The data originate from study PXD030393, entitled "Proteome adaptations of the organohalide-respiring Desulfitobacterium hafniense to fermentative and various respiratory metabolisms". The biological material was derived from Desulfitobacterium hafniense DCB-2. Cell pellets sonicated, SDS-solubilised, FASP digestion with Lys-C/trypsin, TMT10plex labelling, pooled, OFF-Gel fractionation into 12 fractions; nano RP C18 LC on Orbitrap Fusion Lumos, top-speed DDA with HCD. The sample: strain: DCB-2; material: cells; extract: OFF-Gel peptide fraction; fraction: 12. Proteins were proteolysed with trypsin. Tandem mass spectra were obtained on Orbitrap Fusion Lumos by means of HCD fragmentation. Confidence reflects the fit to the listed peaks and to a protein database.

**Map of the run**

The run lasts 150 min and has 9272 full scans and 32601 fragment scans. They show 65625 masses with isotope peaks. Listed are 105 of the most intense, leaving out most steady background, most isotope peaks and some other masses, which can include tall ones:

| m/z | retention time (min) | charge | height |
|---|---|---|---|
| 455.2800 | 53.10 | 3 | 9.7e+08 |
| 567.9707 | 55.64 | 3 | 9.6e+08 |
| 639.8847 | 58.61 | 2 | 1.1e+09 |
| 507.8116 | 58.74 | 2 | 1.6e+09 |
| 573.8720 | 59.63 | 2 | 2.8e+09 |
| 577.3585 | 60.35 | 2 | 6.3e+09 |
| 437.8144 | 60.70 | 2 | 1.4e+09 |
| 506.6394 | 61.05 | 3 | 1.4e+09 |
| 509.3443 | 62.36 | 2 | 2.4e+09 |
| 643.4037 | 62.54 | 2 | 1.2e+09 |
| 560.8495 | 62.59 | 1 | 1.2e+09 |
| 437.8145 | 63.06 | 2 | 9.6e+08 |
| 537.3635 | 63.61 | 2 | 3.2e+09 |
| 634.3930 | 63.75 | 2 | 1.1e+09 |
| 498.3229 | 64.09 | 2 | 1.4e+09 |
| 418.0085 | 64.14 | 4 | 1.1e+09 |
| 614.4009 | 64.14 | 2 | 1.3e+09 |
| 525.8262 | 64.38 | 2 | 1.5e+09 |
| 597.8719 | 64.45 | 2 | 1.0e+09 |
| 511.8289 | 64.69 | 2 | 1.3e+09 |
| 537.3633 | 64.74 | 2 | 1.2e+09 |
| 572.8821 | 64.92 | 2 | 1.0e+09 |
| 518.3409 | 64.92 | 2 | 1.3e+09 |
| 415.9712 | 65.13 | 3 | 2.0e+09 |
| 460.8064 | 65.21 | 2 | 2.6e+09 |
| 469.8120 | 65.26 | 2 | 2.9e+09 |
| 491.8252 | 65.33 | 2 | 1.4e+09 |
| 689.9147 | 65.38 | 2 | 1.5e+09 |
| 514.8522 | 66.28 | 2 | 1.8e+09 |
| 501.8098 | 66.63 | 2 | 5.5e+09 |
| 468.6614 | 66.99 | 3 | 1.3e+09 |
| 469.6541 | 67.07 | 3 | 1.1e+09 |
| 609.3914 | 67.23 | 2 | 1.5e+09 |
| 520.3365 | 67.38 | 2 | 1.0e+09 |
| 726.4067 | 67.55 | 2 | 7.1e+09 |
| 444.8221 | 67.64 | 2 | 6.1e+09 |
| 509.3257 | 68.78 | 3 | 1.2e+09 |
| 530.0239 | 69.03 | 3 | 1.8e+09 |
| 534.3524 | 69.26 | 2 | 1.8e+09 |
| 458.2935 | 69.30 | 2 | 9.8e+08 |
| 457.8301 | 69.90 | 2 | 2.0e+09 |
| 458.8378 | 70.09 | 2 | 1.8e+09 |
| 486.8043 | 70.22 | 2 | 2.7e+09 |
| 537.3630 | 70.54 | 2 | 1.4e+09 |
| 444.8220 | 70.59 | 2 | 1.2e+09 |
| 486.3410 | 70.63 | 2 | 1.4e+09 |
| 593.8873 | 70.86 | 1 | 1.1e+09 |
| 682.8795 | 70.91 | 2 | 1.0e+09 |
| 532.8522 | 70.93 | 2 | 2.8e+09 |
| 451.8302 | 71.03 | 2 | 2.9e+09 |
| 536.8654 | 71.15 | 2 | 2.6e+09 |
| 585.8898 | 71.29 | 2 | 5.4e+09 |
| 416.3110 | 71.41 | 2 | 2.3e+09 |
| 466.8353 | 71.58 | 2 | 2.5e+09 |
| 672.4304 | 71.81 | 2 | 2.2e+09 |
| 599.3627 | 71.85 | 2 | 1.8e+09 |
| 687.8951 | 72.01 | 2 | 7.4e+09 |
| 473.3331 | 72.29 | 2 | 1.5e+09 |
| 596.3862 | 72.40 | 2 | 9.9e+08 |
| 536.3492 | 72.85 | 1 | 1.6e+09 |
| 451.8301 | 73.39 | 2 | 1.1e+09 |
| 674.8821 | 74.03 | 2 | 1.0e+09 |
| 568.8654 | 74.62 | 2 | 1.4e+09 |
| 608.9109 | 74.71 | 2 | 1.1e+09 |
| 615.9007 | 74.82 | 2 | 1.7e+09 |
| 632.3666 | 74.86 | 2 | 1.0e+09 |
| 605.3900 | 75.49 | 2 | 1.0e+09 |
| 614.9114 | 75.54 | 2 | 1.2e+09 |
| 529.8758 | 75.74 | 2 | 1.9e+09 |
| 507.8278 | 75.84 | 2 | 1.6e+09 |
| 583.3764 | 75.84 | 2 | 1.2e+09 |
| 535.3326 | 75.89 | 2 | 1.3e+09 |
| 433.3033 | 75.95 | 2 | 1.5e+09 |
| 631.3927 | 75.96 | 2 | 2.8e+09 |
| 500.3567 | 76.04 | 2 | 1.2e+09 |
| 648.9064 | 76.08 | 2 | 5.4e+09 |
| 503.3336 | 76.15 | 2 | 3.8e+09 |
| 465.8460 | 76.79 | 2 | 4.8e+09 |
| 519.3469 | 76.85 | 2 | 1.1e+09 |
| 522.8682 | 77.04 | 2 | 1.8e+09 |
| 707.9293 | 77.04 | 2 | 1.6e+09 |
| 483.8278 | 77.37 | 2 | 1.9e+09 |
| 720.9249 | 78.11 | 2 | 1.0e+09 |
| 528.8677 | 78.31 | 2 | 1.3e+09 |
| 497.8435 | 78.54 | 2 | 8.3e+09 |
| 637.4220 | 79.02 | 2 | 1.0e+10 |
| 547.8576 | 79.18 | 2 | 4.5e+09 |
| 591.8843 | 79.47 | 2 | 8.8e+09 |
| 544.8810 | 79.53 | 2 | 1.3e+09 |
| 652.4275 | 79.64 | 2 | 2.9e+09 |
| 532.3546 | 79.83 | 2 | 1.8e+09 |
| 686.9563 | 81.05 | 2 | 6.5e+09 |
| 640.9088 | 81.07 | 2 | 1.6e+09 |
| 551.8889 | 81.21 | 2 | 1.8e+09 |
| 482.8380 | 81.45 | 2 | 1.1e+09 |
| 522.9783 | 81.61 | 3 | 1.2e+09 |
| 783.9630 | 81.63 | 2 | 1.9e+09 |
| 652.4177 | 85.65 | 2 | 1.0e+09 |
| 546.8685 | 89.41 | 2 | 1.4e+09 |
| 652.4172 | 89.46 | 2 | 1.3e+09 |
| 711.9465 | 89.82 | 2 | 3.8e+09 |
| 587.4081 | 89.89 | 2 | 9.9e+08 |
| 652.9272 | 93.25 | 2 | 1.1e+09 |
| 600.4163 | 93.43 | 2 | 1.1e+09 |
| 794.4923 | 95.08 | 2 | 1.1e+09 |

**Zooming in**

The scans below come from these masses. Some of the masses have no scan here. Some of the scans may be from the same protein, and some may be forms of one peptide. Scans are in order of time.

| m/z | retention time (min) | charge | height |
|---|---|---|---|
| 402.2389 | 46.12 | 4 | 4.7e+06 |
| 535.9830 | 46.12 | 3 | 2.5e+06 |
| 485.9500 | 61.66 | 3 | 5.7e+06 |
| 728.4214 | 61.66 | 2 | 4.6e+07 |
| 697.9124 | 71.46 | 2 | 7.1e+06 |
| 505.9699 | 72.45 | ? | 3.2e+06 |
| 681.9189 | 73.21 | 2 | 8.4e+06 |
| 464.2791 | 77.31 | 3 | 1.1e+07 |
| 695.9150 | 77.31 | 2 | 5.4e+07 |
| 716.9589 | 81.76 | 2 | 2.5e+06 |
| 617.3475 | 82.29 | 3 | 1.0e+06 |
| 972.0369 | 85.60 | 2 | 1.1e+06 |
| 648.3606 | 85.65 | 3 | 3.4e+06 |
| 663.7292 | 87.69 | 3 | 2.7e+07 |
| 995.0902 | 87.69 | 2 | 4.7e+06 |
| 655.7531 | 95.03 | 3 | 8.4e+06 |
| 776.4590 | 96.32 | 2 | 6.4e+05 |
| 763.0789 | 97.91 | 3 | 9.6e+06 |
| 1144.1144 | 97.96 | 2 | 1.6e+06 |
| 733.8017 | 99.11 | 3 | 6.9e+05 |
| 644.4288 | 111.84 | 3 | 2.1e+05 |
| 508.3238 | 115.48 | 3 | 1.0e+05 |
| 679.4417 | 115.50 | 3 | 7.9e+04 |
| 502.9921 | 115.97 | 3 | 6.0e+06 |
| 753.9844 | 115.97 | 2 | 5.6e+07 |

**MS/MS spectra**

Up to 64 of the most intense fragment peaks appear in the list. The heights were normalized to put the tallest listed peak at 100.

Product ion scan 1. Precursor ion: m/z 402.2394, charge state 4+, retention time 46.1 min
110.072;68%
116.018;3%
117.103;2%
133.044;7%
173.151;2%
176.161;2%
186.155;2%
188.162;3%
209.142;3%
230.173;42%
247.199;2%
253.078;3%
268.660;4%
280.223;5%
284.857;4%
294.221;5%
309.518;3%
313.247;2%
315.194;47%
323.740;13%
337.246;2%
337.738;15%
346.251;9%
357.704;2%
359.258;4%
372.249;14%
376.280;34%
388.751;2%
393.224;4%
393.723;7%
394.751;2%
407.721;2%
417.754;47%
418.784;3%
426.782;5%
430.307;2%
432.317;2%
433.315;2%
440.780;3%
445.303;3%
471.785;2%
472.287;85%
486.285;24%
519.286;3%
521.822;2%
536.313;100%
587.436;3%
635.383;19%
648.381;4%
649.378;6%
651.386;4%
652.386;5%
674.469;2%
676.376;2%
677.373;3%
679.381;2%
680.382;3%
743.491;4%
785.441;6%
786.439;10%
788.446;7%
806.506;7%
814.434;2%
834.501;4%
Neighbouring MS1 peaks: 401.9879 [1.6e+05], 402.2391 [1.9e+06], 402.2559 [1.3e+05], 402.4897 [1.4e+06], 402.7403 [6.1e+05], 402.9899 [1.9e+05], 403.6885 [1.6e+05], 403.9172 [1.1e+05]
Peak assignments:
- 110.072: H immonium
- 133.044: C(cam) immonium
- 230.173: intact tag
- 268.660: y2(2+)
- 294.221: b1(2+)
- 337.738: b2(2+)
- 359.258: y1-17
- 376.280: y1
- 417.754: b3(2+)
- 486.285: b4(2+)
- 519.286: y2-17
- 536.313: y2
- 587.436: b1
- 635.383: y3
- 674.469: b2
- 806.506: a3
- 834.501: b3
What it could be: {"(tmt)-K(tmt)SC(cam)HVC(cam)K(tmt)": "very high"}
Protein: Thioredoxin domain protein (Dhaf_0241, B8G0P0)

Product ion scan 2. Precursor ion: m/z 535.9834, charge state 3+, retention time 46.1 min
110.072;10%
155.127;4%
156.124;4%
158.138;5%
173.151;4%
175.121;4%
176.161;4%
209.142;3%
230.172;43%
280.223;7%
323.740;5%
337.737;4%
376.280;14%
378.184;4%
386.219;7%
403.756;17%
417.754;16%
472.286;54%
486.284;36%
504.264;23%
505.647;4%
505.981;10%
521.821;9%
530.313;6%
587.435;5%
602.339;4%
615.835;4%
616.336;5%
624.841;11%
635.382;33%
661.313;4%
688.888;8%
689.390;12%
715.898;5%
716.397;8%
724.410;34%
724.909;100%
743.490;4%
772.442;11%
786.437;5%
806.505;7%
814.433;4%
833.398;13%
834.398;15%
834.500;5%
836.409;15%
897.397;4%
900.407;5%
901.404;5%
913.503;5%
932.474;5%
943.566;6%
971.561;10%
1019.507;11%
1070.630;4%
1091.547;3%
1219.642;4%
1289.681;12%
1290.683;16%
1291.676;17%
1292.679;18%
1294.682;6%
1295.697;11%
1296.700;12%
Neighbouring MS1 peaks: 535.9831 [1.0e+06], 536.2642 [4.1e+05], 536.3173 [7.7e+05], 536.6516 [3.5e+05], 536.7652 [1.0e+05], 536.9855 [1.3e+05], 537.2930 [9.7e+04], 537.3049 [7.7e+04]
Same neutral mass as scan 1, in a different charge state and at about the same time. The peaks in common include scan 1's b1, b2(2+), b3, b3(2+), b4(2+), y1 and y3.
Peak assignments:
- 110.072: H immonium
- 230.172: intact tag
- 337.737: b2(2+)
- 376.280: y1
- 417.754: b3(2+)
- 486.284: b4(2+)
- 587.435: b1
- 615.835: b6(2+)
- 616.336: b6(2+) 13C
- 635.382: y3
- 772.442: y4
- 806.505: a3
- 834.500: b3
- 932.474: y5
- 943.566: a4
- 971.561: b4
- 1019.507: y6
- 1070.630: b5
What it could be: {"(tmt)-K(tmt)SC(cam)HVC(cam)K(tmt)": "very high"}
Protein: Thioredoxin domain protein (Dhaf_0241, B8G0P0)

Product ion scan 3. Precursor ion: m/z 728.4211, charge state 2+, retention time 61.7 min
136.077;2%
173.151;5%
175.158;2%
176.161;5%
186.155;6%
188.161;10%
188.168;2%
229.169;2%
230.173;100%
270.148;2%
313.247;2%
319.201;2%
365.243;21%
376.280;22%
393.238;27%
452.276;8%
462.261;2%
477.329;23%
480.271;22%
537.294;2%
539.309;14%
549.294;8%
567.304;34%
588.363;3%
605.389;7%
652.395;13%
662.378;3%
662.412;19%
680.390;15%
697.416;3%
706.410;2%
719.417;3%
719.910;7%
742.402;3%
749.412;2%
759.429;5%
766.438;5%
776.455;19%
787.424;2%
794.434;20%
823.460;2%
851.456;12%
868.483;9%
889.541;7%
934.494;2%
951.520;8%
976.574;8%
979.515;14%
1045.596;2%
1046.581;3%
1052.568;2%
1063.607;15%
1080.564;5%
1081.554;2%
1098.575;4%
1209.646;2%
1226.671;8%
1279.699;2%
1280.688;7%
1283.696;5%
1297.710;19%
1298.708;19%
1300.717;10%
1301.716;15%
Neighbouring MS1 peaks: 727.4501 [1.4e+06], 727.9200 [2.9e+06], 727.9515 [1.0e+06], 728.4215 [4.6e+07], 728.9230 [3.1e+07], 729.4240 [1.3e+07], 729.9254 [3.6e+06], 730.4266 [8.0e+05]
Peak assignments:
- 136.077: Y immonium
- 230.173: intact tag
- 365.243: a1
- 376.280: y1
- 393.238: b1
- 452.276: a2
- 462.261: b2-18
- 477.329: y2
- 480.271: b2
- 539.309: a3
- 549.294: b3-18
- 567.304: b3
- 588.363: y3-17
- 605.389: y3
- 652.395: a4
- 662.378: b4-18
- 662.412: y4
- 680.390: b4
- 719.417: precursor-18(2+)
- 719.910: precursor-17(2+)
- 759.429: y5-17
- 766.438: a5
- 776.455: y5
- 794.434: b5
- 823.460: a6
- 851.456: b6
- 889.541: y6
- 951.520: a7
- 976.574: y7
- 979.515: b7
- 1045.596: y8-18
- 1046.581: y8-17
- 1052.568: a8
- 1063.607: y8
- 1080.564: b8
What it could be: {"(tmt)-YSSLNGQTK(tmt)": "very high"}
Protein: DegT/DnrJ/EryC1/StrS aminotransferase (Dhaf_1037, B8FZM3)

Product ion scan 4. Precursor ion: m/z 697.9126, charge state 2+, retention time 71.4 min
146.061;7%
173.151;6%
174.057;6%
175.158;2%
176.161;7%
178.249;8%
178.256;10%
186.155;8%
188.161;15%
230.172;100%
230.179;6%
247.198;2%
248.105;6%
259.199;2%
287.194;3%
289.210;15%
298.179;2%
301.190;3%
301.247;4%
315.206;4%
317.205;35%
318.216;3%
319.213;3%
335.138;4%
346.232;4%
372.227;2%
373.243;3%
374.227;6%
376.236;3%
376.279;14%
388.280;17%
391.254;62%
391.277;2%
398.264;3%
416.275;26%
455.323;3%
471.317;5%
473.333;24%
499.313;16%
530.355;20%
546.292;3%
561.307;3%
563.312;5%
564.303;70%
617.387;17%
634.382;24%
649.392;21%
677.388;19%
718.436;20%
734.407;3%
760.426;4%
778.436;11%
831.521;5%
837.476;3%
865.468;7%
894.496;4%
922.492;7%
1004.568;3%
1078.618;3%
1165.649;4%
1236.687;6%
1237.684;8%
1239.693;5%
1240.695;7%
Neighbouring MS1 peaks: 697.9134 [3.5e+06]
Peak assignments:
- 230.172: intact tag
- 289.210: a1
- 317.205: b1
- 346.232: a2
- 374.227: b2
- 376.279: y1
- 455.323: y2-18
- 473.333: y2
- 530.355: y3
- 546.292: b3-18
- 564.303: b3
- 617.387: y4
- 649.392: a4
- 677.388: b4
- 718.436: y5
- 760.426: b5-18
- 778.436: b5
- 831.521: y6
- 837.476: a6
- 865.468: b6
- 894.496: a7
- 922.492: b7
- 1004.568: y7-17
- 1078.618: y8
What it could be: {"(tmt)-SGW(kyn)ITSGPK(tmt)": "high"}
Protein: DegT/DnrJ/EryC1/StrS aminotransferase (Dhaf_1037, B8FZM3)

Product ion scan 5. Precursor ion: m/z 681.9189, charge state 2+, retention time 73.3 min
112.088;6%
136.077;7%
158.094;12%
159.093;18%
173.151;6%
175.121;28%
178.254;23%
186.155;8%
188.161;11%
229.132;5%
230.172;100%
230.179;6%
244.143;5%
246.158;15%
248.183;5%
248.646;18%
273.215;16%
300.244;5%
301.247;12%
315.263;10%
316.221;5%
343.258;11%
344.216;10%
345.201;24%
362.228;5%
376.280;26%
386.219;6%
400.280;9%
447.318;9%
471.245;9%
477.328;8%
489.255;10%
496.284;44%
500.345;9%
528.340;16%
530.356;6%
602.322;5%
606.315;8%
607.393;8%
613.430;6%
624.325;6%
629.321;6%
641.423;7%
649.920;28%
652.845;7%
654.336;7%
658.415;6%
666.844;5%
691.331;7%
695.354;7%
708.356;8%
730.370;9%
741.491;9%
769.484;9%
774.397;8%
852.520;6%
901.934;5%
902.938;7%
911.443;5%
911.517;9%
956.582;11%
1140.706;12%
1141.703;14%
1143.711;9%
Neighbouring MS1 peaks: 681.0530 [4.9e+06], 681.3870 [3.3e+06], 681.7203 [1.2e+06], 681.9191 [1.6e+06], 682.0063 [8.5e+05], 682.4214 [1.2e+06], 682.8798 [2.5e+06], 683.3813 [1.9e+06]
Peak assignments:
- 230.172: intact tag
- 315.263: a1
- 343.258: b1
- 376.280: y1
- 400.280: b2
- 447.318: y2
- 500.345: a3
- 528.340: b3
- 530.356: y3-64
- 613.430: a4
- 641.423: b4
- 649.920: precursor-64(2+)
- 658.415: y4-64
- 741.491: a5
- 769.484: b5
- 852.520: b6-64
- 956.582: y7-64
What it could be: {"(tmt)-LGQLQM(ox)AK(tmt)": "high"}
Protein: 3'-5' exonuclease DinG (dinG, B8FZZ1)

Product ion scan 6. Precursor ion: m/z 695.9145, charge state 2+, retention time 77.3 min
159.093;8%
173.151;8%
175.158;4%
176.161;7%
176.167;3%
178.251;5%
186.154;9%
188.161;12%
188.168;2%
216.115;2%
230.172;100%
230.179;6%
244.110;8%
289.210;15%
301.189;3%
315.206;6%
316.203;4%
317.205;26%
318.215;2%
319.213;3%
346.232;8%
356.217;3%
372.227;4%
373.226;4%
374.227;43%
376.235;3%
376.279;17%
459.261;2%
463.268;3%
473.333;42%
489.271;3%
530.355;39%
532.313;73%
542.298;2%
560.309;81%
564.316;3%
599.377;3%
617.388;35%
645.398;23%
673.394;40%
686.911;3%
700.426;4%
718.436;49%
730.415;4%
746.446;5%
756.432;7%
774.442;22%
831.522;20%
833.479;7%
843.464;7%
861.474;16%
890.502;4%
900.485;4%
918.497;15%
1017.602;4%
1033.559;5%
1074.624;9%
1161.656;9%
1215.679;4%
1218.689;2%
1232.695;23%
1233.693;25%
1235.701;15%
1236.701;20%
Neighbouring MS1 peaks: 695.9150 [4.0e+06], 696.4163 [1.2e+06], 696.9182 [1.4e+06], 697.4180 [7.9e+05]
Against scan 4, this peptide measures about 4.00 Da lighter. Recurring here: that scan's b1, b2, y1, y2, y3, y4, y5 and y6. Shifted by that mass: scan 4's b3 to 560.309, b4 to 673.394, b5 to 774.442, b6 to 861.474, b7 to 918.497.
Peak assignments:
- 159.093: W immonium
- 216.115: int(GW-28)
- 230.172: intact tag
- 244.110: int(GW)
- 289.210: a1
- 317.205: b1
- 346.232: a2
- 356.217: b2-18
- 374.227: b2
- 376.279: y1
- 473.333: y2
- 530.355: y3
- 532.313: a3
- 542.298: b3-18
- 560.309: b3
- 599.377: y4-18
- 617.388: y4
- 645.398: a4
- 673.394: b4
- 686.911: precursor-18(2+)
- 700.426: y5-18
- 718.436: y5
- 746.446: a5
- 756.432: b5-18
- 774.442: b5
- 831.522: y6
- 833.479: a6
- 843.464: b6-18
- 861.474: b6
- 890.502: a7
- 900.485: b7-18
- 918.497: b7
- 1017.602: y7
- 1074.624: y8
What it could be: {"(tmt)-SGWITSGPK(tmt)": "very high"}
Protein: DegT/DnrJ/EryC1/StrS aminotransferase (Dhaf_1037, B8FZM3)

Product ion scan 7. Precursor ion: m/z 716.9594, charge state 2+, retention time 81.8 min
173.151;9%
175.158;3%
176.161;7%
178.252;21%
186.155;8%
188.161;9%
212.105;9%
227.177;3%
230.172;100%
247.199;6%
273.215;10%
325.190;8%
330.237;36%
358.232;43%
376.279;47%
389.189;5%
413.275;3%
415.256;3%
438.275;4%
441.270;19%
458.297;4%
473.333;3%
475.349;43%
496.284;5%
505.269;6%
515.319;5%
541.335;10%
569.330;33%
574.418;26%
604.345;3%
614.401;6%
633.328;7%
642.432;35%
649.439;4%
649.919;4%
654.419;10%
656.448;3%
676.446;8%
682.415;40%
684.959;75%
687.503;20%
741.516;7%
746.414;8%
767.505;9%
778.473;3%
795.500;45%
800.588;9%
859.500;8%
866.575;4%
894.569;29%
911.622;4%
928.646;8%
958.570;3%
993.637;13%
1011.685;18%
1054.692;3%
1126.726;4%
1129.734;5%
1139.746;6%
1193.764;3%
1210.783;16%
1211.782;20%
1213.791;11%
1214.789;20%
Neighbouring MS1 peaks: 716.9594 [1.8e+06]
Peak assignments:
- 230.172: intact tag
- 330.237: a1
- 358.232: b1
- 376.279: y1
- 389.189: int(M(ox)QL)
- 441.270: b2-64
- 475.349: y2
- 505.269: b2
- 569.330: b3-64
- 574.418: y3
- 633.328: b3
- 682.415: b4-64
- 684.959: precursor-64(2+)
- 687.503: y4
- 746.414: b4
- 795.500: b5-64
- 800.588: y5
- 859.500: b5
- 894.569: b6-64
- 911.622: y6-17
- 928.646: y6
- 958.570: b6
- 993.637: b7-64
- 1011.685: y7-64
What it could be: {"(tmt)-QM(ox)QLLVVK(tmt)": "very high"}
Protein: 3'-5' exonuclease DinG (dinG, B8FZZ1)

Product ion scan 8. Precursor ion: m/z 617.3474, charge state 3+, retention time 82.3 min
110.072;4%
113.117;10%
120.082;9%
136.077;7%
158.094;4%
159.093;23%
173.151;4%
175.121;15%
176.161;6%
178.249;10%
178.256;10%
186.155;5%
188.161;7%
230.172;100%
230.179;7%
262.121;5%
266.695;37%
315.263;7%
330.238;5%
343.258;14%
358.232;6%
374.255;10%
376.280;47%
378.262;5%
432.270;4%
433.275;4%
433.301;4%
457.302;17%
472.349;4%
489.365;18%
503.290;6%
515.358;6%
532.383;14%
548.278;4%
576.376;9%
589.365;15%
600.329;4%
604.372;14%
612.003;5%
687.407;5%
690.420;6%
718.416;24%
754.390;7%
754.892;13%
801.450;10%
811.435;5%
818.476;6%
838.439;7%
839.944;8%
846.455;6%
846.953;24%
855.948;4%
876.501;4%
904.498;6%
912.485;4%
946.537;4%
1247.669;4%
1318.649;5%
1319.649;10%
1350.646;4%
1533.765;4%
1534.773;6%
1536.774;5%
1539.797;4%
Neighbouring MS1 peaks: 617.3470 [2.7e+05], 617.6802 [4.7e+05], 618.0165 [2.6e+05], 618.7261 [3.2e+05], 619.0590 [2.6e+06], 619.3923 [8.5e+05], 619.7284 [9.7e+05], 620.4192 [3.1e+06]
Peak assignments:
- 120.082: F immonium
- 158.094: y1-17
- 159.093: W immonium
- 175.121: y1
- 230.172: intact tag
- 266.695: y2(2+)
- 315.263: a1
- 343.258: b1
- 457.302: b2
- 515.358: y2-17
- 532.383: y2
- 576.376: a3
- 604.372: b3
- 687.407: y4-17
- 690.420: a4
- 718.416: b4
- 754.390: y10(2+)
- 801.450: y5-17
- 818.476: y5
- 876.501: a5
- 904.498: b5
- 946.537: y6
- 1318.649: b9
What it could be: {"(tmt)-LNFNWQNGDK(tmt)R": "very high"}
Protein: Radical SAM core domain-containing protein (Dhaf_1335, B8G273)

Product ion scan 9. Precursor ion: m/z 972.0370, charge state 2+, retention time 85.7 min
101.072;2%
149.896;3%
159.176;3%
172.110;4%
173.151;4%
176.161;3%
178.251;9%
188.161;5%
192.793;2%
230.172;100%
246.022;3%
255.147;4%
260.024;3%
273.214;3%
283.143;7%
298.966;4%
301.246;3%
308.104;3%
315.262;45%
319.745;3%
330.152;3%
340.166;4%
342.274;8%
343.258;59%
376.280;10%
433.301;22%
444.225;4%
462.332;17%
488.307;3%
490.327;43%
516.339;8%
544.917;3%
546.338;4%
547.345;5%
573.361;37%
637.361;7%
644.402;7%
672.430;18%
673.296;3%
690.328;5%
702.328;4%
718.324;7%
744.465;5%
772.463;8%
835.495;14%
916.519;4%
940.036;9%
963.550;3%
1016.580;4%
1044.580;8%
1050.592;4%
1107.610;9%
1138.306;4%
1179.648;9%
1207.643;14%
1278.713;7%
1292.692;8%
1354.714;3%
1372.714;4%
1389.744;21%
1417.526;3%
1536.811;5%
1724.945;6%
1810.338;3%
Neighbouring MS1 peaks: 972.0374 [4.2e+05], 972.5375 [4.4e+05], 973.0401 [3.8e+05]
Peak assignments:
- 101.072: Q immonium
- 230.172: intact tag
- 283.143: int(PGQ)
- 315.262: a1
- 340.166: int(PGQG)
- 343.258: b1
- 376.280: y1
- 433.301: y2
- 462.332: a2
- 490.327: b2
- 516.339: y3-64
- 573.361: y4-64
- 637.361: y4
- 644.402: b4
- 672.430: y5-64
- 744.465: a5
- 772.463: b5
- 835.495: y6-64
- 916.519: b7
- 940.036: precursor-64(2+)
- 963.550: y7-64
- 1016.580: a8
- 1044.580: b8
- 1050.592: y8-64
- 1107.610: y9-64
- 1179.648: a9
- 1207.643: b9
- 1292.692: y11-64
- 1389.744: y12-64
- 1536.811: y13-64
What it could be: {"(tmt)-IFPGQGSQYVGM(ox)GK(tmt)": "very high"}
Protein: Malonyl CoA-acyl carrier protein transacylase (Dhaf_3818, B8FRS4)

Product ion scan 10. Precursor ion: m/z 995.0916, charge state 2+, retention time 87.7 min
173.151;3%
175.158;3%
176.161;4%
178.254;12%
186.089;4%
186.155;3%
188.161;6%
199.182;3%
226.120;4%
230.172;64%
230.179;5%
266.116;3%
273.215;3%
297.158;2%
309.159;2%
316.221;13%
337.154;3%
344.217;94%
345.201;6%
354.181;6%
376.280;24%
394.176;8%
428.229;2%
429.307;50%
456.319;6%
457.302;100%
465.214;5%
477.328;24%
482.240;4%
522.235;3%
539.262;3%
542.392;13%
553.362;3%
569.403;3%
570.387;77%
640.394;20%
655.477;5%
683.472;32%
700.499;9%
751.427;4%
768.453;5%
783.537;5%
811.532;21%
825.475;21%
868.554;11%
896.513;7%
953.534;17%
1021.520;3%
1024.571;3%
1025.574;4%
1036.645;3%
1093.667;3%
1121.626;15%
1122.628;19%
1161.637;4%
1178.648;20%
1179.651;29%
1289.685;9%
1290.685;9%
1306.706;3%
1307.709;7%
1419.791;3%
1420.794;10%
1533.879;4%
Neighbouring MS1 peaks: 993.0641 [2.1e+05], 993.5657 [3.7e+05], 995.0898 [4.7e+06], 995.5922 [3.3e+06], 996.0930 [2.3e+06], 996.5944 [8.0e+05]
Peak assignments:
- 186.089: int(QG)
- 226.120: int(GPA)
- 230.172: intact tag
- 297.158: int(PAGA)
- 316.221: a1
- 344.217: b1
- 354.181: int(QGPA)
- 376.280: y1
- 429.307: a2
- 457.302: b2
- 477.328: y2
- 482.240: int(PAGAGQ)
- 542.392: a3
- 553.362: b3-17
- 570.387: b3
- 640.394: y3
- 655.477: a4
- 683.472: b4
- 751.427: y4-17
- 768.453: y4
- 783.537: a5
- 811.532: b5
- 825.475: y5
- 868.554: b6
- 896.513: y6
- 953.534: y7
- 1024.571: y8
- 1025.574: y8 13C
- 1036.645: b8
- 1093.667: b9
- 1121.626: y9
- 1122.628: y9 13C
- 1178.648: y10
- 1179.651: y10 13C
- 1289.685: y11-17
- 1290.685: y11-17 13C
- 1306.706: y11
- 1419.791: y12
What it could be: {"(tmt)-NIILQGPAGAGQYTK(tmt)": "very high"}
Protein: 6-phosphogluconate dehydrogenase NAD-binding (Dhaf_1318, B8G256)

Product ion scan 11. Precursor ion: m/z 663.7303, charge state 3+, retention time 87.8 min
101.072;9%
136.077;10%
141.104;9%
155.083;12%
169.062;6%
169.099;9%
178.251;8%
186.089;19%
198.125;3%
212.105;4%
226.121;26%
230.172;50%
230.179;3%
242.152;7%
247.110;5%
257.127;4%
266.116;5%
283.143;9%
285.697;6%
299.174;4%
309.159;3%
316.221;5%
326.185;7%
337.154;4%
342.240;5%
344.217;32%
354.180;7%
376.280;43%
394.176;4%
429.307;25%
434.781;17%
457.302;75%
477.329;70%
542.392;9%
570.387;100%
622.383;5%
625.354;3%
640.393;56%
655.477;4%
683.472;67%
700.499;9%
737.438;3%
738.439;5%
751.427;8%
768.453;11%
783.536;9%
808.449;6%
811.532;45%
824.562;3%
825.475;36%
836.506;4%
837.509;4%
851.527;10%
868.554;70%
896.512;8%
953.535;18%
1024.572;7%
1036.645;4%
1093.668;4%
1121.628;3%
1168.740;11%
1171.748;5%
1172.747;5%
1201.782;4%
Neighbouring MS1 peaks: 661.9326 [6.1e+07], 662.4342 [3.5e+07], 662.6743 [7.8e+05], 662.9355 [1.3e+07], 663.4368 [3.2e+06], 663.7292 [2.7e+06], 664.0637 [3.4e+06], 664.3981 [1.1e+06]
Same neutral mass as scan 10, in a different charge state and at about the same time. Shared peaks include scan 10's y2, y3, y4, y5, y6, y7, y8 and y9.
Peak assignments:
- 101.072: Q immonium
- 136.077: Y immonium
- 141.104: int(PA-28)
- 155.083: int(GP)
- 169.099: int(PA)
- 186.089: int(QG)
- 226.121: int(GPA)
- 230.172: intact tag
- 242.152: int(LQ)
- 257.127: int(AGQ)
- 283.143: int(QGP)
- 299.174: int(LQG)
- 316.221: a1
- 344.217: b1
- 354.180: int(QGPA)
- 376.280: y1
- 429.307: a2
- 457.302: b2
- 477.329: y2
- 542.392: a3
- 570.387: b3
- 622.383: y3-18
- 640.393: y3
- 655.477: a4
- 683.472: b4
- 751.427: y4-17
- 768.453: y4
- 783.536: a5
- 808.449: y5-17
- 811.532: b5
- 825.475: y5
- 851.527: b6-17
- 868.554: b6
- 896.512: y6
- 953.535: y7
- 1024.572: y8
- 1036.645: b8
- 1093.668: b9
- 1121.628: y9
What it could be: {"(tmt)-NIILQGPAGAGQYTK(tmt)": "very high"}
Protein: 6-phosphogluconate dehydrogenase NAD-binding (Dhaf_1318, B8G256)

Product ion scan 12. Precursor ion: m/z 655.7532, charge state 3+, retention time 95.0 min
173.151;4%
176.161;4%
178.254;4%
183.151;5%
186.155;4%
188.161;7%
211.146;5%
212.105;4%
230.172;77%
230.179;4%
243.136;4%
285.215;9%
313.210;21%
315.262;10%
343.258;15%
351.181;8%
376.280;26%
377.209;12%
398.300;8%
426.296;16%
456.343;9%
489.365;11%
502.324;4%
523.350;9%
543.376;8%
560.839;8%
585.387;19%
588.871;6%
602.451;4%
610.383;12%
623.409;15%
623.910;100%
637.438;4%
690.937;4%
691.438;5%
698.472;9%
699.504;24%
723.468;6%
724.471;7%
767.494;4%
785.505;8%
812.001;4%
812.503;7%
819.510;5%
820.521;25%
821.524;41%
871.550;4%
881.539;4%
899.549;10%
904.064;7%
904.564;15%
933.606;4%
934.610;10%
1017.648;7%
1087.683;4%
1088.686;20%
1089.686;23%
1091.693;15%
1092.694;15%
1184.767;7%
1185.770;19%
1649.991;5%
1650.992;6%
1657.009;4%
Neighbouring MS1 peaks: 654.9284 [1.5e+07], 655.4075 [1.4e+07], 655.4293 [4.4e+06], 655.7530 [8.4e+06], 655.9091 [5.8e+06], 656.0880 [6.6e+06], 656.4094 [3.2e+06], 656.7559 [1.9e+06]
Peak assignments:
- 230.172: intact tag
- 315.262: a1
- 343.258: b1
- 376.280: y1
- 456.343: b2
- 489.365: y2
- 585.387: b3
- 602.451: y3
- 690.937: y10(2+)
- 691.438: y10(2+) 13C
- 698.472: b4
- 699.504: y4
- 767.494: b5-18
- 785.505: b5
- 812.001: y12(2+)
- 812.503: y12(2+) 13C
- 871.550: a6
- 881.539: b6-18
- 899.549: b6
What it could be: {"(tmt)-LLELSNPNRPLLK(tmt)": "very high"}
Protein: Metal dependent phosphohydrolase (Dhaf_4279, B8FUL4)

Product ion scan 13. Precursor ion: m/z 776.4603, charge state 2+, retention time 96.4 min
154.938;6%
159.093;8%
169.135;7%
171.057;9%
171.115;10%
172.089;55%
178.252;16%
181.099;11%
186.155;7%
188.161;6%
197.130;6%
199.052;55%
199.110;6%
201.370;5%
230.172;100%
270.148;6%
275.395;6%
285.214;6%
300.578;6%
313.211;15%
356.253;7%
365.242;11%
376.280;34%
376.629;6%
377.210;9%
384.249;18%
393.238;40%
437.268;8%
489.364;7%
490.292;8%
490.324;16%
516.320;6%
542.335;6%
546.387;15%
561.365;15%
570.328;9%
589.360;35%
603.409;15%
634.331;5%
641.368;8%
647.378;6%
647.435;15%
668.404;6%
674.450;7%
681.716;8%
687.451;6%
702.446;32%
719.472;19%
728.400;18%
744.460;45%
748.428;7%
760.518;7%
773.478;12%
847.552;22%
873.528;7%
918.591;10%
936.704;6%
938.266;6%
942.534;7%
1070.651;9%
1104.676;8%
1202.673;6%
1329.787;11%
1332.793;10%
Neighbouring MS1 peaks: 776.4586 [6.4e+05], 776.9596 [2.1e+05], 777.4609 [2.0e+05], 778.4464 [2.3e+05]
Peak assignments:
- 159.093: W immonium
- 230.172: intact tag
- 376.280: y1
- 377.210: b1
- 384.249: b2-64
- 489.364: y2
- 546.387: y3
- 570.328: b3-64
- 634.331: b3
- 641.368: b4-64
- 647.435: y4
- 728.400: b5-64
- 744.460: precursor-64(2+)
- 760.518: y5
- 847.552: y6
- 918.591: y7
- 942.534: b7-64
- 1104.676: y8
What it could be: {"(tmt)-M(ox)AWASITGLK(tmt)": "very high"}
Protein: ABC3 transporter permease C-terminal domain-containing protein (Dhaf_1694, B8FPS6)

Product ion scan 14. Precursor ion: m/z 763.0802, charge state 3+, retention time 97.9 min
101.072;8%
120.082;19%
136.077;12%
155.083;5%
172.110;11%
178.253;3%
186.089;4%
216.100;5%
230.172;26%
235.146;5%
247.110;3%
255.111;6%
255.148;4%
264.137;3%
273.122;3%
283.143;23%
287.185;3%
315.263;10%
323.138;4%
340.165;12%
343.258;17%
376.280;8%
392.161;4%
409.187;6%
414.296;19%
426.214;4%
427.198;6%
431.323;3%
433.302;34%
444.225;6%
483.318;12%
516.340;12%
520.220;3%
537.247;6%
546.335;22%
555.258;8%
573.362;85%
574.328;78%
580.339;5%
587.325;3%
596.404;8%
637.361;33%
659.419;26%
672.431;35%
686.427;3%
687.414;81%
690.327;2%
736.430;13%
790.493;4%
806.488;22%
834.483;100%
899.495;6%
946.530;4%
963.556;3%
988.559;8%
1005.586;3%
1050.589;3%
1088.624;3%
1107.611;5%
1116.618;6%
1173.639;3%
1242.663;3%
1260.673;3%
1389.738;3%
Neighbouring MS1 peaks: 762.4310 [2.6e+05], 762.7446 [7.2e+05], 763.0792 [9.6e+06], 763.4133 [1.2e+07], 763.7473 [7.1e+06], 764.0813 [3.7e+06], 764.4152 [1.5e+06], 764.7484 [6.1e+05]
Compared with scan 9, the neutral mass is about 344.16 Da heavier. Recurring here: that scan's b1, y1, y2 and y4. Shifted by that mass: scan 9's b2 to 834.483 (b5 here), b4 to 988.559 (b7 here), b5 to 1116.618 (b8 here), b7 to 1260.673 (b10 here).
Peak assignments:
- 101.072: Q immonium
- 120.082: F immonium
- 136.077: Y immonium
- 155.083: int(PG)
- 186.089: int(GQ)
- 216.100: int(SQ)
- 230.172: intact tag
- 255.111: int(QGS-18)
- 273.122: int(QGS)
- 283.143: int(PGQ)
- 315.263: a1
- 340.165: int(PGQG)
- 343.258: b1
- 376.280: y1
- 414.296: b2
- 427.198: int(PGQGS)
- 433.302: y2
- 516.340: y3-64
- 546.335: a3
- 555.258: int(PGQGSQ)
- 573.362: y4-64
- 574.328: b3
- 580.339: y3
- 637.361: y4
- 659.419: a4
- 672.431: y5-64
- 687.414: b4
- 736.430: y5
- 806.488: a5
- 834.483: b5
- 899.495: y6
- 963.556: y7-64
- 988.559: b7
- 1050.589: y8-64
- 1088.624: a8
- 1107.611: y9-64
- 1116.618: b8
- 1173.639: b9
- 1242.663: b10-18
- 1260.673: b10
- 1389.738: y12-64
What it could be: {"(tmt)-IAC(cam)IFPGQGSQYVGM(ox)GK(tmt)": "very high"}
Protein: Malonyl CoA-acyl carrier protein transacylase (Dhaf_3818, B8FRS4)

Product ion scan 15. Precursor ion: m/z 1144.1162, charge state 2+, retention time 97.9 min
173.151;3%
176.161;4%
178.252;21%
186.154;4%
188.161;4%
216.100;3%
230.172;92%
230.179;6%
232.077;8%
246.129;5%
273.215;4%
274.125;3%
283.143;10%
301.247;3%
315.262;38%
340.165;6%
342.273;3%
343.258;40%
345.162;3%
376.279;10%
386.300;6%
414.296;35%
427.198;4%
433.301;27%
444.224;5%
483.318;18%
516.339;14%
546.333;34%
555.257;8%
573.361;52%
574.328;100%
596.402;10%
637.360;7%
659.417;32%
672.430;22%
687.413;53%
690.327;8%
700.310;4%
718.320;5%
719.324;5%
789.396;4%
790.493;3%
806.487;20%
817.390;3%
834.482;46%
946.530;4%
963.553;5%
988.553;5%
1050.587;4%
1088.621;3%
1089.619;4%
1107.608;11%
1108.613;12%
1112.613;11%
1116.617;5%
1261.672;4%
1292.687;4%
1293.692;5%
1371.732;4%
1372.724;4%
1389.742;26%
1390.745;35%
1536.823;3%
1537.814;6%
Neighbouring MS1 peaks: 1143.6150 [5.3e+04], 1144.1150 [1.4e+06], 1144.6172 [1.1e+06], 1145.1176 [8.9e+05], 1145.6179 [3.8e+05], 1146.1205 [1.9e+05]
Same neutral mass as scan 14, at another charge and at about the same time. Recurring here: that scan's b3, b4, b5, b7, b8, y1, y2 and y4.
Peak assignments:
- 216.100: int(SQ)
- 230.172: intact tag
- 232.077: int(AC(cam))
- 246.129: int(C(cam)I-28)
- 274.125: int(C(cam)I)
- 283.143: int(PGQ)
- 315.262: a1
- 340.165: int(PGQG)
- 343.258: b1
- 345.162: int(AC(cam)I)
- 376.279: y1
- 386.300: a2
- 414.296: b2
- 427.198: int(PGQGS)
- 433.301: y2
- 516.339: y3-64
- 546.333: a3
- 555.257: int(PGQGSQ)
- 573.361: y4-64
- 574.328: b3
- 637.360: y4
- 659.417: a4
- 672.430: y5-64
- 687.413: b4
- 806.487: a5
- 834.482: b5
- 963.553: y7-64
- 988.553: b7
- 1050.587: y8-64
- 1088.621: a8
- 1089.619: a8 13C
- 1107.608: y9-64
- 1108.613: y9-64 13C
- 1116.617: b8
- 1292.687: y11-64
- 1293.692: y11-64 13C
- 1389.742: y12-64
- 1390.745: y12-64 13C
- 1536.823: y13-64
What it could be: {"(tmt)-IAC(cam)IFPGQGSQYVGM(ox)GK(tmt)": "very high"}
Protein: Malonyl CoA-acyl carrier protein transacylase (Dhaf_3818, B8FRS4)

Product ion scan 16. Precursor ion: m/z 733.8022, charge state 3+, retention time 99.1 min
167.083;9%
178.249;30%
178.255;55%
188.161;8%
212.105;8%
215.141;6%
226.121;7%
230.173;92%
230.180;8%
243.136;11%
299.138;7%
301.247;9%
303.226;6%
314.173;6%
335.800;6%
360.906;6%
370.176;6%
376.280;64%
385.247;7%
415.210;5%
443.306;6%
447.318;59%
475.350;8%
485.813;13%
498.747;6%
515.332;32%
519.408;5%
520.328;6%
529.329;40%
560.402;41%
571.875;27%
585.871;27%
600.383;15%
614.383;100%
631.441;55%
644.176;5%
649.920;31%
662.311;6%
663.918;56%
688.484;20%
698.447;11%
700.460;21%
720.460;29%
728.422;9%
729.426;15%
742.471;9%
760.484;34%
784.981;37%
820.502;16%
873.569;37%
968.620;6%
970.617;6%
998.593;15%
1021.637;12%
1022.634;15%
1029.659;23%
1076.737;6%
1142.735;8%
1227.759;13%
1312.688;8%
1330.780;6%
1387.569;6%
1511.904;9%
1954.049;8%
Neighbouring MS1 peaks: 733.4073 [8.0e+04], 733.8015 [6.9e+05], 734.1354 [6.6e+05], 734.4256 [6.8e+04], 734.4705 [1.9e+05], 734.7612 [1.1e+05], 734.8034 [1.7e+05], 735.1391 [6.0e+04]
Peak assignments:
- 215.141: int(LE-28)
- 226.121: int(PQ)
- 230.173: intact tag
- 243.136: int(LE)
- 303.226: a1
- 314.173: int(LEA)
- 370.176: int(PQGS)
- 376.280: y1
- 447.318: y2
- 485.813: b5(2+)
- 515.332: y8(2+)
- 520.328: b6-18(2+)
- 529.329: b6(2+)
- 560.402: y3
- 571.875: y9(2+)
- 585.871: b7(2+)
- 614.383: b8(2+)
- 631.441: y4
- 663.918: b9(2+)
- 688.484: b2
- 720.460: b10(2+)
- 742.471: y5-18
- 760.484: y5
- 784.981: b11(2+)
- 820.502: b12(2+)
- 873.569: y6
- 970.617: b5
- 1029.659: y8
- 1227.759: b8
- 1511.904: y13
What it could be: {"(tmt)-TK(tmt)PQGSLGVLEALAK(tmt)": "very high"}
Protein: Nicotinate-nucleotide--dimethylbenzimidazole phosphoribosyltransferase (cobT, B8G2F3)

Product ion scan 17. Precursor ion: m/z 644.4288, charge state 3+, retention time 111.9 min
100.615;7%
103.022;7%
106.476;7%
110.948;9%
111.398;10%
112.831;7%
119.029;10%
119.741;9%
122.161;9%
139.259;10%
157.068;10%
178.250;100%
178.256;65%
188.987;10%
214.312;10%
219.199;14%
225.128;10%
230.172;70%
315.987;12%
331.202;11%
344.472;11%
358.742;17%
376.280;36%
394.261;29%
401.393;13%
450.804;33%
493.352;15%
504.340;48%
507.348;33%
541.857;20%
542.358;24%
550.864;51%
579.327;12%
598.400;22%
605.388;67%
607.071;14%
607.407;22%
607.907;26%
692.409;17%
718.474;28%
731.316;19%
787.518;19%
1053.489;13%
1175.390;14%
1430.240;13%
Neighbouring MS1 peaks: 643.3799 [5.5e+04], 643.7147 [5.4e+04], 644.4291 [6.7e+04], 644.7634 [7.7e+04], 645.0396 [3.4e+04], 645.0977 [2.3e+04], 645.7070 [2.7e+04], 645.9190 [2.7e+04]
Peak assignments:
- 230.172: intact tag
- 358.742: b2(2+)
- 376.280: y1
- 394.261: b3(2+)
- 450.804: b4(2+)
- 504.340: y3
- 507.348: b5(2+)
- 541.857: b6-18(2+)
- 542.358: b6-18(2+) 13C
- 550.864: b6(2+)
- 598.400: b7-18(2+)
- 605.388: y4
- 607.407: b7(2+)
- 607.907: b7(2+) 13C
- 718.474: y5
- 787.518: b3
What it could be: {"(tmt)-K(tmt)EALLSLLTGAK(tmt)": "very high"}
Protein: Nicotinate-nucleotide--dimethylbenzimidazole phosphoribosyltransferase (cobT, B8G2F3)

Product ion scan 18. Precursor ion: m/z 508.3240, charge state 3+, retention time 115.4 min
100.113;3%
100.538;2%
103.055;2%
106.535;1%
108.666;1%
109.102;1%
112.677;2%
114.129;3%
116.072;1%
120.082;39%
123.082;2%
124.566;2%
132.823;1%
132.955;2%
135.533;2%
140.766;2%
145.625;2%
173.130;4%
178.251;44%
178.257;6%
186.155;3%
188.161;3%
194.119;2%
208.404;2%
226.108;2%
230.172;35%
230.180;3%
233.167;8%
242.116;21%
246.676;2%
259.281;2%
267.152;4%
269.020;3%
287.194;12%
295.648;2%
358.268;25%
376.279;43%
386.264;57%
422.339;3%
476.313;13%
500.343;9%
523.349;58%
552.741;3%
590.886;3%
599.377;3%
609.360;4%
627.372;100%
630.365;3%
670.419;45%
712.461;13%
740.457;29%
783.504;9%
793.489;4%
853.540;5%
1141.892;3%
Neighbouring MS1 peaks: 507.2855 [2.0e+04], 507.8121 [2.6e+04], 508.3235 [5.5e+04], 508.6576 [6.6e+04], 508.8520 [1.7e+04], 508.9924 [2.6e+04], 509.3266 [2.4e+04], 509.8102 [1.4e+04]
Peak assignments:
- 120.082: F immonium
- 230.172: intact tag
- 242.116: int(P(ox)Q)
- 287.194: b1
- 358.268: a2
- 376.279: y1
- 386.264: b2
- 523.349: y2
- 599.377: a4
- 609.360: b4-18
- 627.372: b4
- 670.419: y3
- 712.461: a5
- 740.457: b5
- 783.504: y4
- 853.540: b6
What it could be: {"(tmt)-GVP(ox)QILFFK(tmt)": "moderate"}
Protein: Thioredoxin domain protein (Dhaf_0241, B8G0P0), if the peptide is right

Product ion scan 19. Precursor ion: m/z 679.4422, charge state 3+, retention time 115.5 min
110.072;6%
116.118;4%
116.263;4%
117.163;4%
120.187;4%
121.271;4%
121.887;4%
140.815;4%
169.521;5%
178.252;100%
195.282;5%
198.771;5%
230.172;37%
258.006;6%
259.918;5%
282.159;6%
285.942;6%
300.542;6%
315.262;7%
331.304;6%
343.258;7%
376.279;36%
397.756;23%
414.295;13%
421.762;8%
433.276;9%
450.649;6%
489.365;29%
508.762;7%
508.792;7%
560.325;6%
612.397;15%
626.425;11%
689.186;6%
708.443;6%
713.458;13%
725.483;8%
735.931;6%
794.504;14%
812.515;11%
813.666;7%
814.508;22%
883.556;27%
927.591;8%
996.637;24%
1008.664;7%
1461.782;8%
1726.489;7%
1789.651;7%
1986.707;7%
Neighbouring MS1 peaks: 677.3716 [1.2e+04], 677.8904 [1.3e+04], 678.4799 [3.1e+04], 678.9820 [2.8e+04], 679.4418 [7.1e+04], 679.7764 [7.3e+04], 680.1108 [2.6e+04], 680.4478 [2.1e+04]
Peak assignments:
- 110.072: H immonium
- 230.172: intact tag
- 315.262: a1
- 343.258: b1
- 376.279: y1
- 414.295: b2
- 489.365: y2
- 612.397: b4
- 626.425: y3
- 713.458: y4
- 725.483: b5
- 794.504: b6-18
- 812.515: b6
- 814.508: y5
- 883.556: b7
- 927.591: y6
- 996.637: b8
What it could be: {"(tmt)-IAPTLSALIITSHIK(tmt)": "very high"}
Protein: Metal dependent phosphohydrolase (Dhaf_4279, B8FUL4)

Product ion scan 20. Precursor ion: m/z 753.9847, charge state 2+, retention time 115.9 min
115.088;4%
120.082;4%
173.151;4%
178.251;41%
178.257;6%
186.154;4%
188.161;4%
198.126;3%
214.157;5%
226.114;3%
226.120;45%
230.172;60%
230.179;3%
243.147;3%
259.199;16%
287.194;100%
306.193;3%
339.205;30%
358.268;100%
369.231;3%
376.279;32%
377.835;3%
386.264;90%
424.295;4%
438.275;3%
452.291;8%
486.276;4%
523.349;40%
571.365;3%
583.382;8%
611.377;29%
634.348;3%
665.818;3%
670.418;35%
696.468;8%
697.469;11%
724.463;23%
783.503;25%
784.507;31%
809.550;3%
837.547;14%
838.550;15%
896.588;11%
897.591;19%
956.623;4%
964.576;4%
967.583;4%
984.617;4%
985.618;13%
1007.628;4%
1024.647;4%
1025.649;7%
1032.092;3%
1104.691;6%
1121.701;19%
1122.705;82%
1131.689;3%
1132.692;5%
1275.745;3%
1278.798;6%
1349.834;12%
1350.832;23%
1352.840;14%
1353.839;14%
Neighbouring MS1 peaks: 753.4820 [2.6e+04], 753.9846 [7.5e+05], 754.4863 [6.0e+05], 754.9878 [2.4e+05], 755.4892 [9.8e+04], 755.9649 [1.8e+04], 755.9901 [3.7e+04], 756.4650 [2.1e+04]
Peak assignments:
- 120.082: F immonium
- 198.126: int(PQ-28)
- 226.120: int(PQ)
- 230.172: intact tag
- 259.199: a1
- 287.194: b1
- 339.205: int(PQI)
- 358.268: a2
- 376.279: y1
- 386.264: b2
- 438.275: int(VPQI)
- 452.291: int(PQIL)
- 523.349: y2
- 583.382: a4
- 611.377: b4
- 670.418: y3
- 696.468: a5
- 724.463: b5
- 783.503: y4
- 809.550: a6
- 837.547: b6
- 896.588: y5
- 956.623: a7
- 967.583: b7-17
- 984.617: b7
- 1007.628: y6-17
- 1024.647: y6
- 1121.701: y7
- 1131.689: b8
What it could be: {"(tmt)-GVPQILFFK(tmt)": "very high"}
Protein: Thioredoxin domain protein (Dhaf_0241, B8G0P0)

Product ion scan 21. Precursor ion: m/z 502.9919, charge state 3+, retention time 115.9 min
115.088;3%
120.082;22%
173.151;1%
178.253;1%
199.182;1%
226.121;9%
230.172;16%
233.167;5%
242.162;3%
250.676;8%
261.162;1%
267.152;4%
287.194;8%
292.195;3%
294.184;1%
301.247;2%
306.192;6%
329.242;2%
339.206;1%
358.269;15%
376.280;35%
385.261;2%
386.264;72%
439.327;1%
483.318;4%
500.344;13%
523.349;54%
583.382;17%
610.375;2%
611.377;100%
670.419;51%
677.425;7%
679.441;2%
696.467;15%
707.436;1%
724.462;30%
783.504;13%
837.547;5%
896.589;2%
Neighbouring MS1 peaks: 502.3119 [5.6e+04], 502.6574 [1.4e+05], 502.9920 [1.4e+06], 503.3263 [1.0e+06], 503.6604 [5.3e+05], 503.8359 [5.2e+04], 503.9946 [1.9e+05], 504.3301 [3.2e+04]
Same neutral mass as scan 20, at another charge and at about the same time. Recurring here: that scan's b4, b5, b6, y1, y2, y3, y4 and y5.
Peak assignments:
- 120.082: F immonium
- 226.121: int(PQ)
- 230.172: intact tag
- 233.167: int(LF-28)
- 261.162: int(LF)
- 287.194: b1
- 339.206: int(PQI)
- 358.269: a2
- 376.280: y1
- 386.264: b2
- 483.318: b3
- 523.349: y2
- 583.382: a4
- 611.377: b4
- 670.419: y3
- 696.467: a5
- 707.436: b5-17
- 724.462: b5
- 783.504: y4
- 837.547: b6
- 896.589: y5
What it could be: {"(tmt)-GVPQILFFK(tmt)": "very high"}
Protein: Thioredoxin domain protein (Dhaf_0241, B8G0P0)

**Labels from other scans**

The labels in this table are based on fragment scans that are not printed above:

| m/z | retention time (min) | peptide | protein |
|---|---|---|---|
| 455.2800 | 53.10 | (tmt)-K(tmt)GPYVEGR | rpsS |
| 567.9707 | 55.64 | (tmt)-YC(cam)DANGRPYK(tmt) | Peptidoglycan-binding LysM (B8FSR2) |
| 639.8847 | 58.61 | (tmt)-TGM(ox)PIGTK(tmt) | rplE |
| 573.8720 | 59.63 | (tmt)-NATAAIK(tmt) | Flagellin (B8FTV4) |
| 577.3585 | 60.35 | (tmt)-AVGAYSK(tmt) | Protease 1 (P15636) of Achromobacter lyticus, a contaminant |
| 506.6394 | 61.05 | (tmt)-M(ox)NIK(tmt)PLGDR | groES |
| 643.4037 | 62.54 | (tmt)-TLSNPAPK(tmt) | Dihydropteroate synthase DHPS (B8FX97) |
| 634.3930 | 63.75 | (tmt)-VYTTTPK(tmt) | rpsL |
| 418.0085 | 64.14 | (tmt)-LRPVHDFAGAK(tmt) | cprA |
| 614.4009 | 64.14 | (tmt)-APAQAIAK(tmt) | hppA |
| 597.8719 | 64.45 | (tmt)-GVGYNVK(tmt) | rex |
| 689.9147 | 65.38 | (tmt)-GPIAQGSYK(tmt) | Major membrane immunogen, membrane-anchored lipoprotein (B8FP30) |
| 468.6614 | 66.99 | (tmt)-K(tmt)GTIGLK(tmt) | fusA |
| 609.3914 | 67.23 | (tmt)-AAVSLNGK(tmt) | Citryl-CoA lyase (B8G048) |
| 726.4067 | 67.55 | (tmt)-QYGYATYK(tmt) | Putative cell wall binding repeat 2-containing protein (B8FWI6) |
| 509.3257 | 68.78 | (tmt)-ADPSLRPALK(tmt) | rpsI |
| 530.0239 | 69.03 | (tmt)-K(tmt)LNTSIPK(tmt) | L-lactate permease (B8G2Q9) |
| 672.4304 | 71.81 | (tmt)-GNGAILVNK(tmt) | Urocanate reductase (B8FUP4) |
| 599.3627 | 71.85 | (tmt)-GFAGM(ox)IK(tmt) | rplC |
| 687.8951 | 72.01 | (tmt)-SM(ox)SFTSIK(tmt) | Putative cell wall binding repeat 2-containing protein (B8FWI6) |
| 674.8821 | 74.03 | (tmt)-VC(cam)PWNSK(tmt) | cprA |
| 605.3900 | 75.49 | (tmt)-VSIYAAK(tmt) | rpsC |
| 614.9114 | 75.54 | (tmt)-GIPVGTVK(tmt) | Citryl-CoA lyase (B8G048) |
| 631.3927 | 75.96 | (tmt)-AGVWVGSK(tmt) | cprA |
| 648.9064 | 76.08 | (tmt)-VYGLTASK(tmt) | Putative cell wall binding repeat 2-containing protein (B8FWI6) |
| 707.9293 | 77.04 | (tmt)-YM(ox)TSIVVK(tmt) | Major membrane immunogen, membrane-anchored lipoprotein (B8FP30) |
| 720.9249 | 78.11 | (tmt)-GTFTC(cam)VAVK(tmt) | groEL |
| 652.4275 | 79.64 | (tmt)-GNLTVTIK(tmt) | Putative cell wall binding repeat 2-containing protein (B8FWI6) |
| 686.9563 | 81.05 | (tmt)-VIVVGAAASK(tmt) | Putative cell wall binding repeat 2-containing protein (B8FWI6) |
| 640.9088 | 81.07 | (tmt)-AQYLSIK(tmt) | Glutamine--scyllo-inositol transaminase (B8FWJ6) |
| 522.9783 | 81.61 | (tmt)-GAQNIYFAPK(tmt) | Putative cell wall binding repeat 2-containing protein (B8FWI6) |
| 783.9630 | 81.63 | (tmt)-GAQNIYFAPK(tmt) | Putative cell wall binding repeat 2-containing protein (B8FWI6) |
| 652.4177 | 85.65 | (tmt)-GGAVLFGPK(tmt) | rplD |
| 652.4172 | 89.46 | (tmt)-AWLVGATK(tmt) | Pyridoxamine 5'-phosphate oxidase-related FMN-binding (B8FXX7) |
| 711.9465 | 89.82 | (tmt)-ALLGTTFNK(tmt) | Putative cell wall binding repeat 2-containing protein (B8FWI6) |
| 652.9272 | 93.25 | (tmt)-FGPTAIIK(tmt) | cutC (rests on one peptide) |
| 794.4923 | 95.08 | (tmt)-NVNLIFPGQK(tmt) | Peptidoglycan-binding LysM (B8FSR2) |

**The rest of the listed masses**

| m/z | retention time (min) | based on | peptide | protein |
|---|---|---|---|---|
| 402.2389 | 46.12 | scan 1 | (tmt)-K(tmt)SC(cam)HVC(cam)K(tmt) | Thioredoxin domain protein (B8G0P0) |
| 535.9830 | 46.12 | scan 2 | (tmt)-K(tmt)SC(cam)HVC(cam)K(tmt) | Thioredoxin domain protein (B8G0P0) |
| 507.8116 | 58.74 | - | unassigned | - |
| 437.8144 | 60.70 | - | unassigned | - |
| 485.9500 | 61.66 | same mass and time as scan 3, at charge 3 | (tmt)-YSSLNGQTK(tmt) | DegT/DnrJ/EryC1/StrS aminotransferase (B8FZM3) |
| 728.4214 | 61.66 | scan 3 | (tmt)-YSSLNGQTK(tmt) | DegT/DnrJ/EryC1/StrS aminotransferase (B8FZM3) |
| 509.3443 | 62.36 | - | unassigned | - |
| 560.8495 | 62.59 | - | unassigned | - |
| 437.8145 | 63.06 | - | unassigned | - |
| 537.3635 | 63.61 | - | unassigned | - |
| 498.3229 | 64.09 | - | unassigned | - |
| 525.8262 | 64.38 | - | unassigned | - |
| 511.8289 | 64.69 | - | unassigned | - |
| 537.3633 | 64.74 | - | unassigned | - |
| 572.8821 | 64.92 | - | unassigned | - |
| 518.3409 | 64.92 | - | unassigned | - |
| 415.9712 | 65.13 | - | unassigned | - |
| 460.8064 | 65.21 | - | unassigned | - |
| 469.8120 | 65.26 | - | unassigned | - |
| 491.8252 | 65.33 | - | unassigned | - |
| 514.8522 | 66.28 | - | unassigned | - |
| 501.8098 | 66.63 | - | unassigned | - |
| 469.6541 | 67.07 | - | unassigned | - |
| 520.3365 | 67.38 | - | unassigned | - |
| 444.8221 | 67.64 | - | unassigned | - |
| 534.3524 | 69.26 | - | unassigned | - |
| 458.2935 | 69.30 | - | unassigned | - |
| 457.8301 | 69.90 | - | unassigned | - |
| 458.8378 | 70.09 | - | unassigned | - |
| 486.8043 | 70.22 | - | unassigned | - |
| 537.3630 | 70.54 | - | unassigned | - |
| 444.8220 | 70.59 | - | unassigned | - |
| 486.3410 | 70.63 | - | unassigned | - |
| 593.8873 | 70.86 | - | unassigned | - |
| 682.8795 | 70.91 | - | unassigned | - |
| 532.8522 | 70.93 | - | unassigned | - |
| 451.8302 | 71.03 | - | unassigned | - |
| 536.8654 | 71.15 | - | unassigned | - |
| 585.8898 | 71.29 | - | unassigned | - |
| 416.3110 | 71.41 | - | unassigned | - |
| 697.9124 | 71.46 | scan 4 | (tmt)-SGW(kyn)ITSGPK(tmt) | DegT/DnrJ/EryC1/StrS aminotransferase (B8FZM3) |
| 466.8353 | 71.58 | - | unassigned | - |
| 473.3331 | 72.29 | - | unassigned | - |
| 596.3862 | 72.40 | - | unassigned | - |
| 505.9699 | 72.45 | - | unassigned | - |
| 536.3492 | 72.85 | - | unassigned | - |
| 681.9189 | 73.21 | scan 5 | (tmt)-LGQLQM(ox)AK(tmt) | dinG |
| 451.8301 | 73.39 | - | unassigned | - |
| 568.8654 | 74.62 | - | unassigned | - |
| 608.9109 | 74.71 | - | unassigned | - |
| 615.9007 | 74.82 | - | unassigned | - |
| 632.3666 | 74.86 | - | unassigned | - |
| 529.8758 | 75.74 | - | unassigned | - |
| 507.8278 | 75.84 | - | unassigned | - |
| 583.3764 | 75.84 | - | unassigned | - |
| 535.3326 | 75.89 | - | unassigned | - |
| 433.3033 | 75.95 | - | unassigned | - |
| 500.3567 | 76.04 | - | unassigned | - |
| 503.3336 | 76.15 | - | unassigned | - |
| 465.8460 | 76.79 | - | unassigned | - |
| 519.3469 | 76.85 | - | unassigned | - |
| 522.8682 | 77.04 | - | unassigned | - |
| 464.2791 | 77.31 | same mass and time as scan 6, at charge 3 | (tmt)-SGWITSGPK(tmt) | DegT/DnrJ/EryC1/StrS aminotransferase (B8FZM3) |
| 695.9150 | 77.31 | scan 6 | (tmt)-SGWITSGPK(tmt) | DegT/DnrJ/EryC1/StrS aminotransferase (B8FZM3) |
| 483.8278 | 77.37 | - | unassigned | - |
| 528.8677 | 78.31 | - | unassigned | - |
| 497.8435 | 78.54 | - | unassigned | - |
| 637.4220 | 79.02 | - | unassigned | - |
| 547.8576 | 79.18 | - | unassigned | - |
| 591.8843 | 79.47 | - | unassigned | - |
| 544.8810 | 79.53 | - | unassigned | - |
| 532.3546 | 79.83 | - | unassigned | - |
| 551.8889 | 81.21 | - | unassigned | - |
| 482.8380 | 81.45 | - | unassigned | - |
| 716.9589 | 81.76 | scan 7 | (tmt)-QM(ox)QLLVVK(tmt) | dinG |
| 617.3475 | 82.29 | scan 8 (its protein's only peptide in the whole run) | (tmt)-LNFNWQNGDK(tmt)R | Radical SAM core domain-containing protein (B8G273) (rests on one peptide) |
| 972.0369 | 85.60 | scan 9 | (tmt)-IFPGQGSQYVGM(ox)GK(tmt) | Malonyl CoA-acyl carrier protein transacylase (B8FRS4) |
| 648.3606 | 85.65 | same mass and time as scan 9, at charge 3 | (tmt)-IFPGQGSQYVGM(ox)GK(tmt) | Malonyl CoA-acyl carrier protein transacylase (B8FRS4) |
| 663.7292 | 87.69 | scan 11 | (tmt)-NIILQGPAGAGQYTK(tmt) | 6-phosphogluconate dehydrogenase NAD-binding (B8G256) |
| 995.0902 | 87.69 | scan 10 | (tmt)-NIILQGPAGAGQYTK(tmt) | 6-phosphogluconate dehydrogenase NAD-binding (B8G256) |
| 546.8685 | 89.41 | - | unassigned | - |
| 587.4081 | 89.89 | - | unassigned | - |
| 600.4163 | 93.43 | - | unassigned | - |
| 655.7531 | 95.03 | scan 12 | (tmt)-LLELSNPNRPLLK(tmt) | Metal dependent phosphohydrolase (B8FUL4) |
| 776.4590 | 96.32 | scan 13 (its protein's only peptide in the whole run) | (tmt)-M(ox)AWASITGLK(tmt) | ABC3 transporter permease C-terminal domain-containing protein (B8FPS6) (rests on one peptide) |
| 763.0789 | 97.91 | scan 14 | (tmt)-IAC(cam)IFPGQGSQYVGM(ox)GK(tmt) | Malonyl CoA-acyl carrier protein transacylase (B8FRS4) |
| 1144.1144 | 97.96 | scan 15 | (tmt)-IAC(cam)IFPGQGSQYVGM(ox)GK(tmt) | Malonyl CoA-acyl carrier protein transacylase (B8FRS4) |
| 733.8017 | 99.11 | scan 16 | (tmt)-TK(tmt)PQGSLGVLEALAK(tmt) | cobT |
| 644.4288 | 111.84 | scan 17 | (tmt)-K(tmt)EALLSLLTGAK(tmt) | cobT |
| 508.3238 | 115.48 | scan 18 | (tmt)-GVP(ox)QILFFK(tmt) (uncertain) | Thioredoxin domain protein (B8G0P0), if the peptide is right |
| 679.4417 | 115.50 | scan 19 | (tmt)-IAPTLSALIITSHIK(tmt) | Metal dependent phosphohydrolase (B8FUL4) |
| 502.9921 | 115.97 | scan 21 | (tmt)-GVPQILFFK(tmt) | Thioredoxin domain protein (B8G0P0) |
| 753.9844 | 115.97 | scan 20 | (tmt)-GVPQILFFK(tmt) | Thioredoxin domain protein (B8G0P0) |

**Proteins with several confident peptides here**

- Scans 1, 2, 20 and 21: 2 peptides of Thioredoxin domain protein (Dhaf_0241, B8G0P0). These scans cover residues 29-35 and 73-81 of its 107 residues. Scan 18 may belong here too.
- Scans 3, 4 and 6: 2 peptides of DegT/DnrJ/EryC1/StrS aminotransferase (Dhaf_1037, B8FZM3). These scans cover residues 27-35 and 212-220 of its 389 residues.
- Scans 5 and 7: 2 peptides of 3'-5' exonuclease DinG (dinG, B8FZZ1). These scans cover residues 257-264 and 709-716 of its 929 residues.
- Scans 9, 14 and 15: 2 peptides of Malonyl CoA-acyl carrier protein transacylase (Dhaf_3818, B8FRS4). These scans cover residues 4-20 of its 313 residues.
- Scans 12 and 19: 2 peptides of Metal dependent phosphohydrolase (Dhaf_4279, B8FUL4). These scans cover residues 477-489 and 555-569 of its 746 residues.
- Scans 16 and 17: 2 peptides of Nicotinate-nucleotide--dimethylbenzimidazole phosphoribosyltransferase (cobT, B8G2F3). These scans cover residues 48-62 and 164-175 of its 368 residues.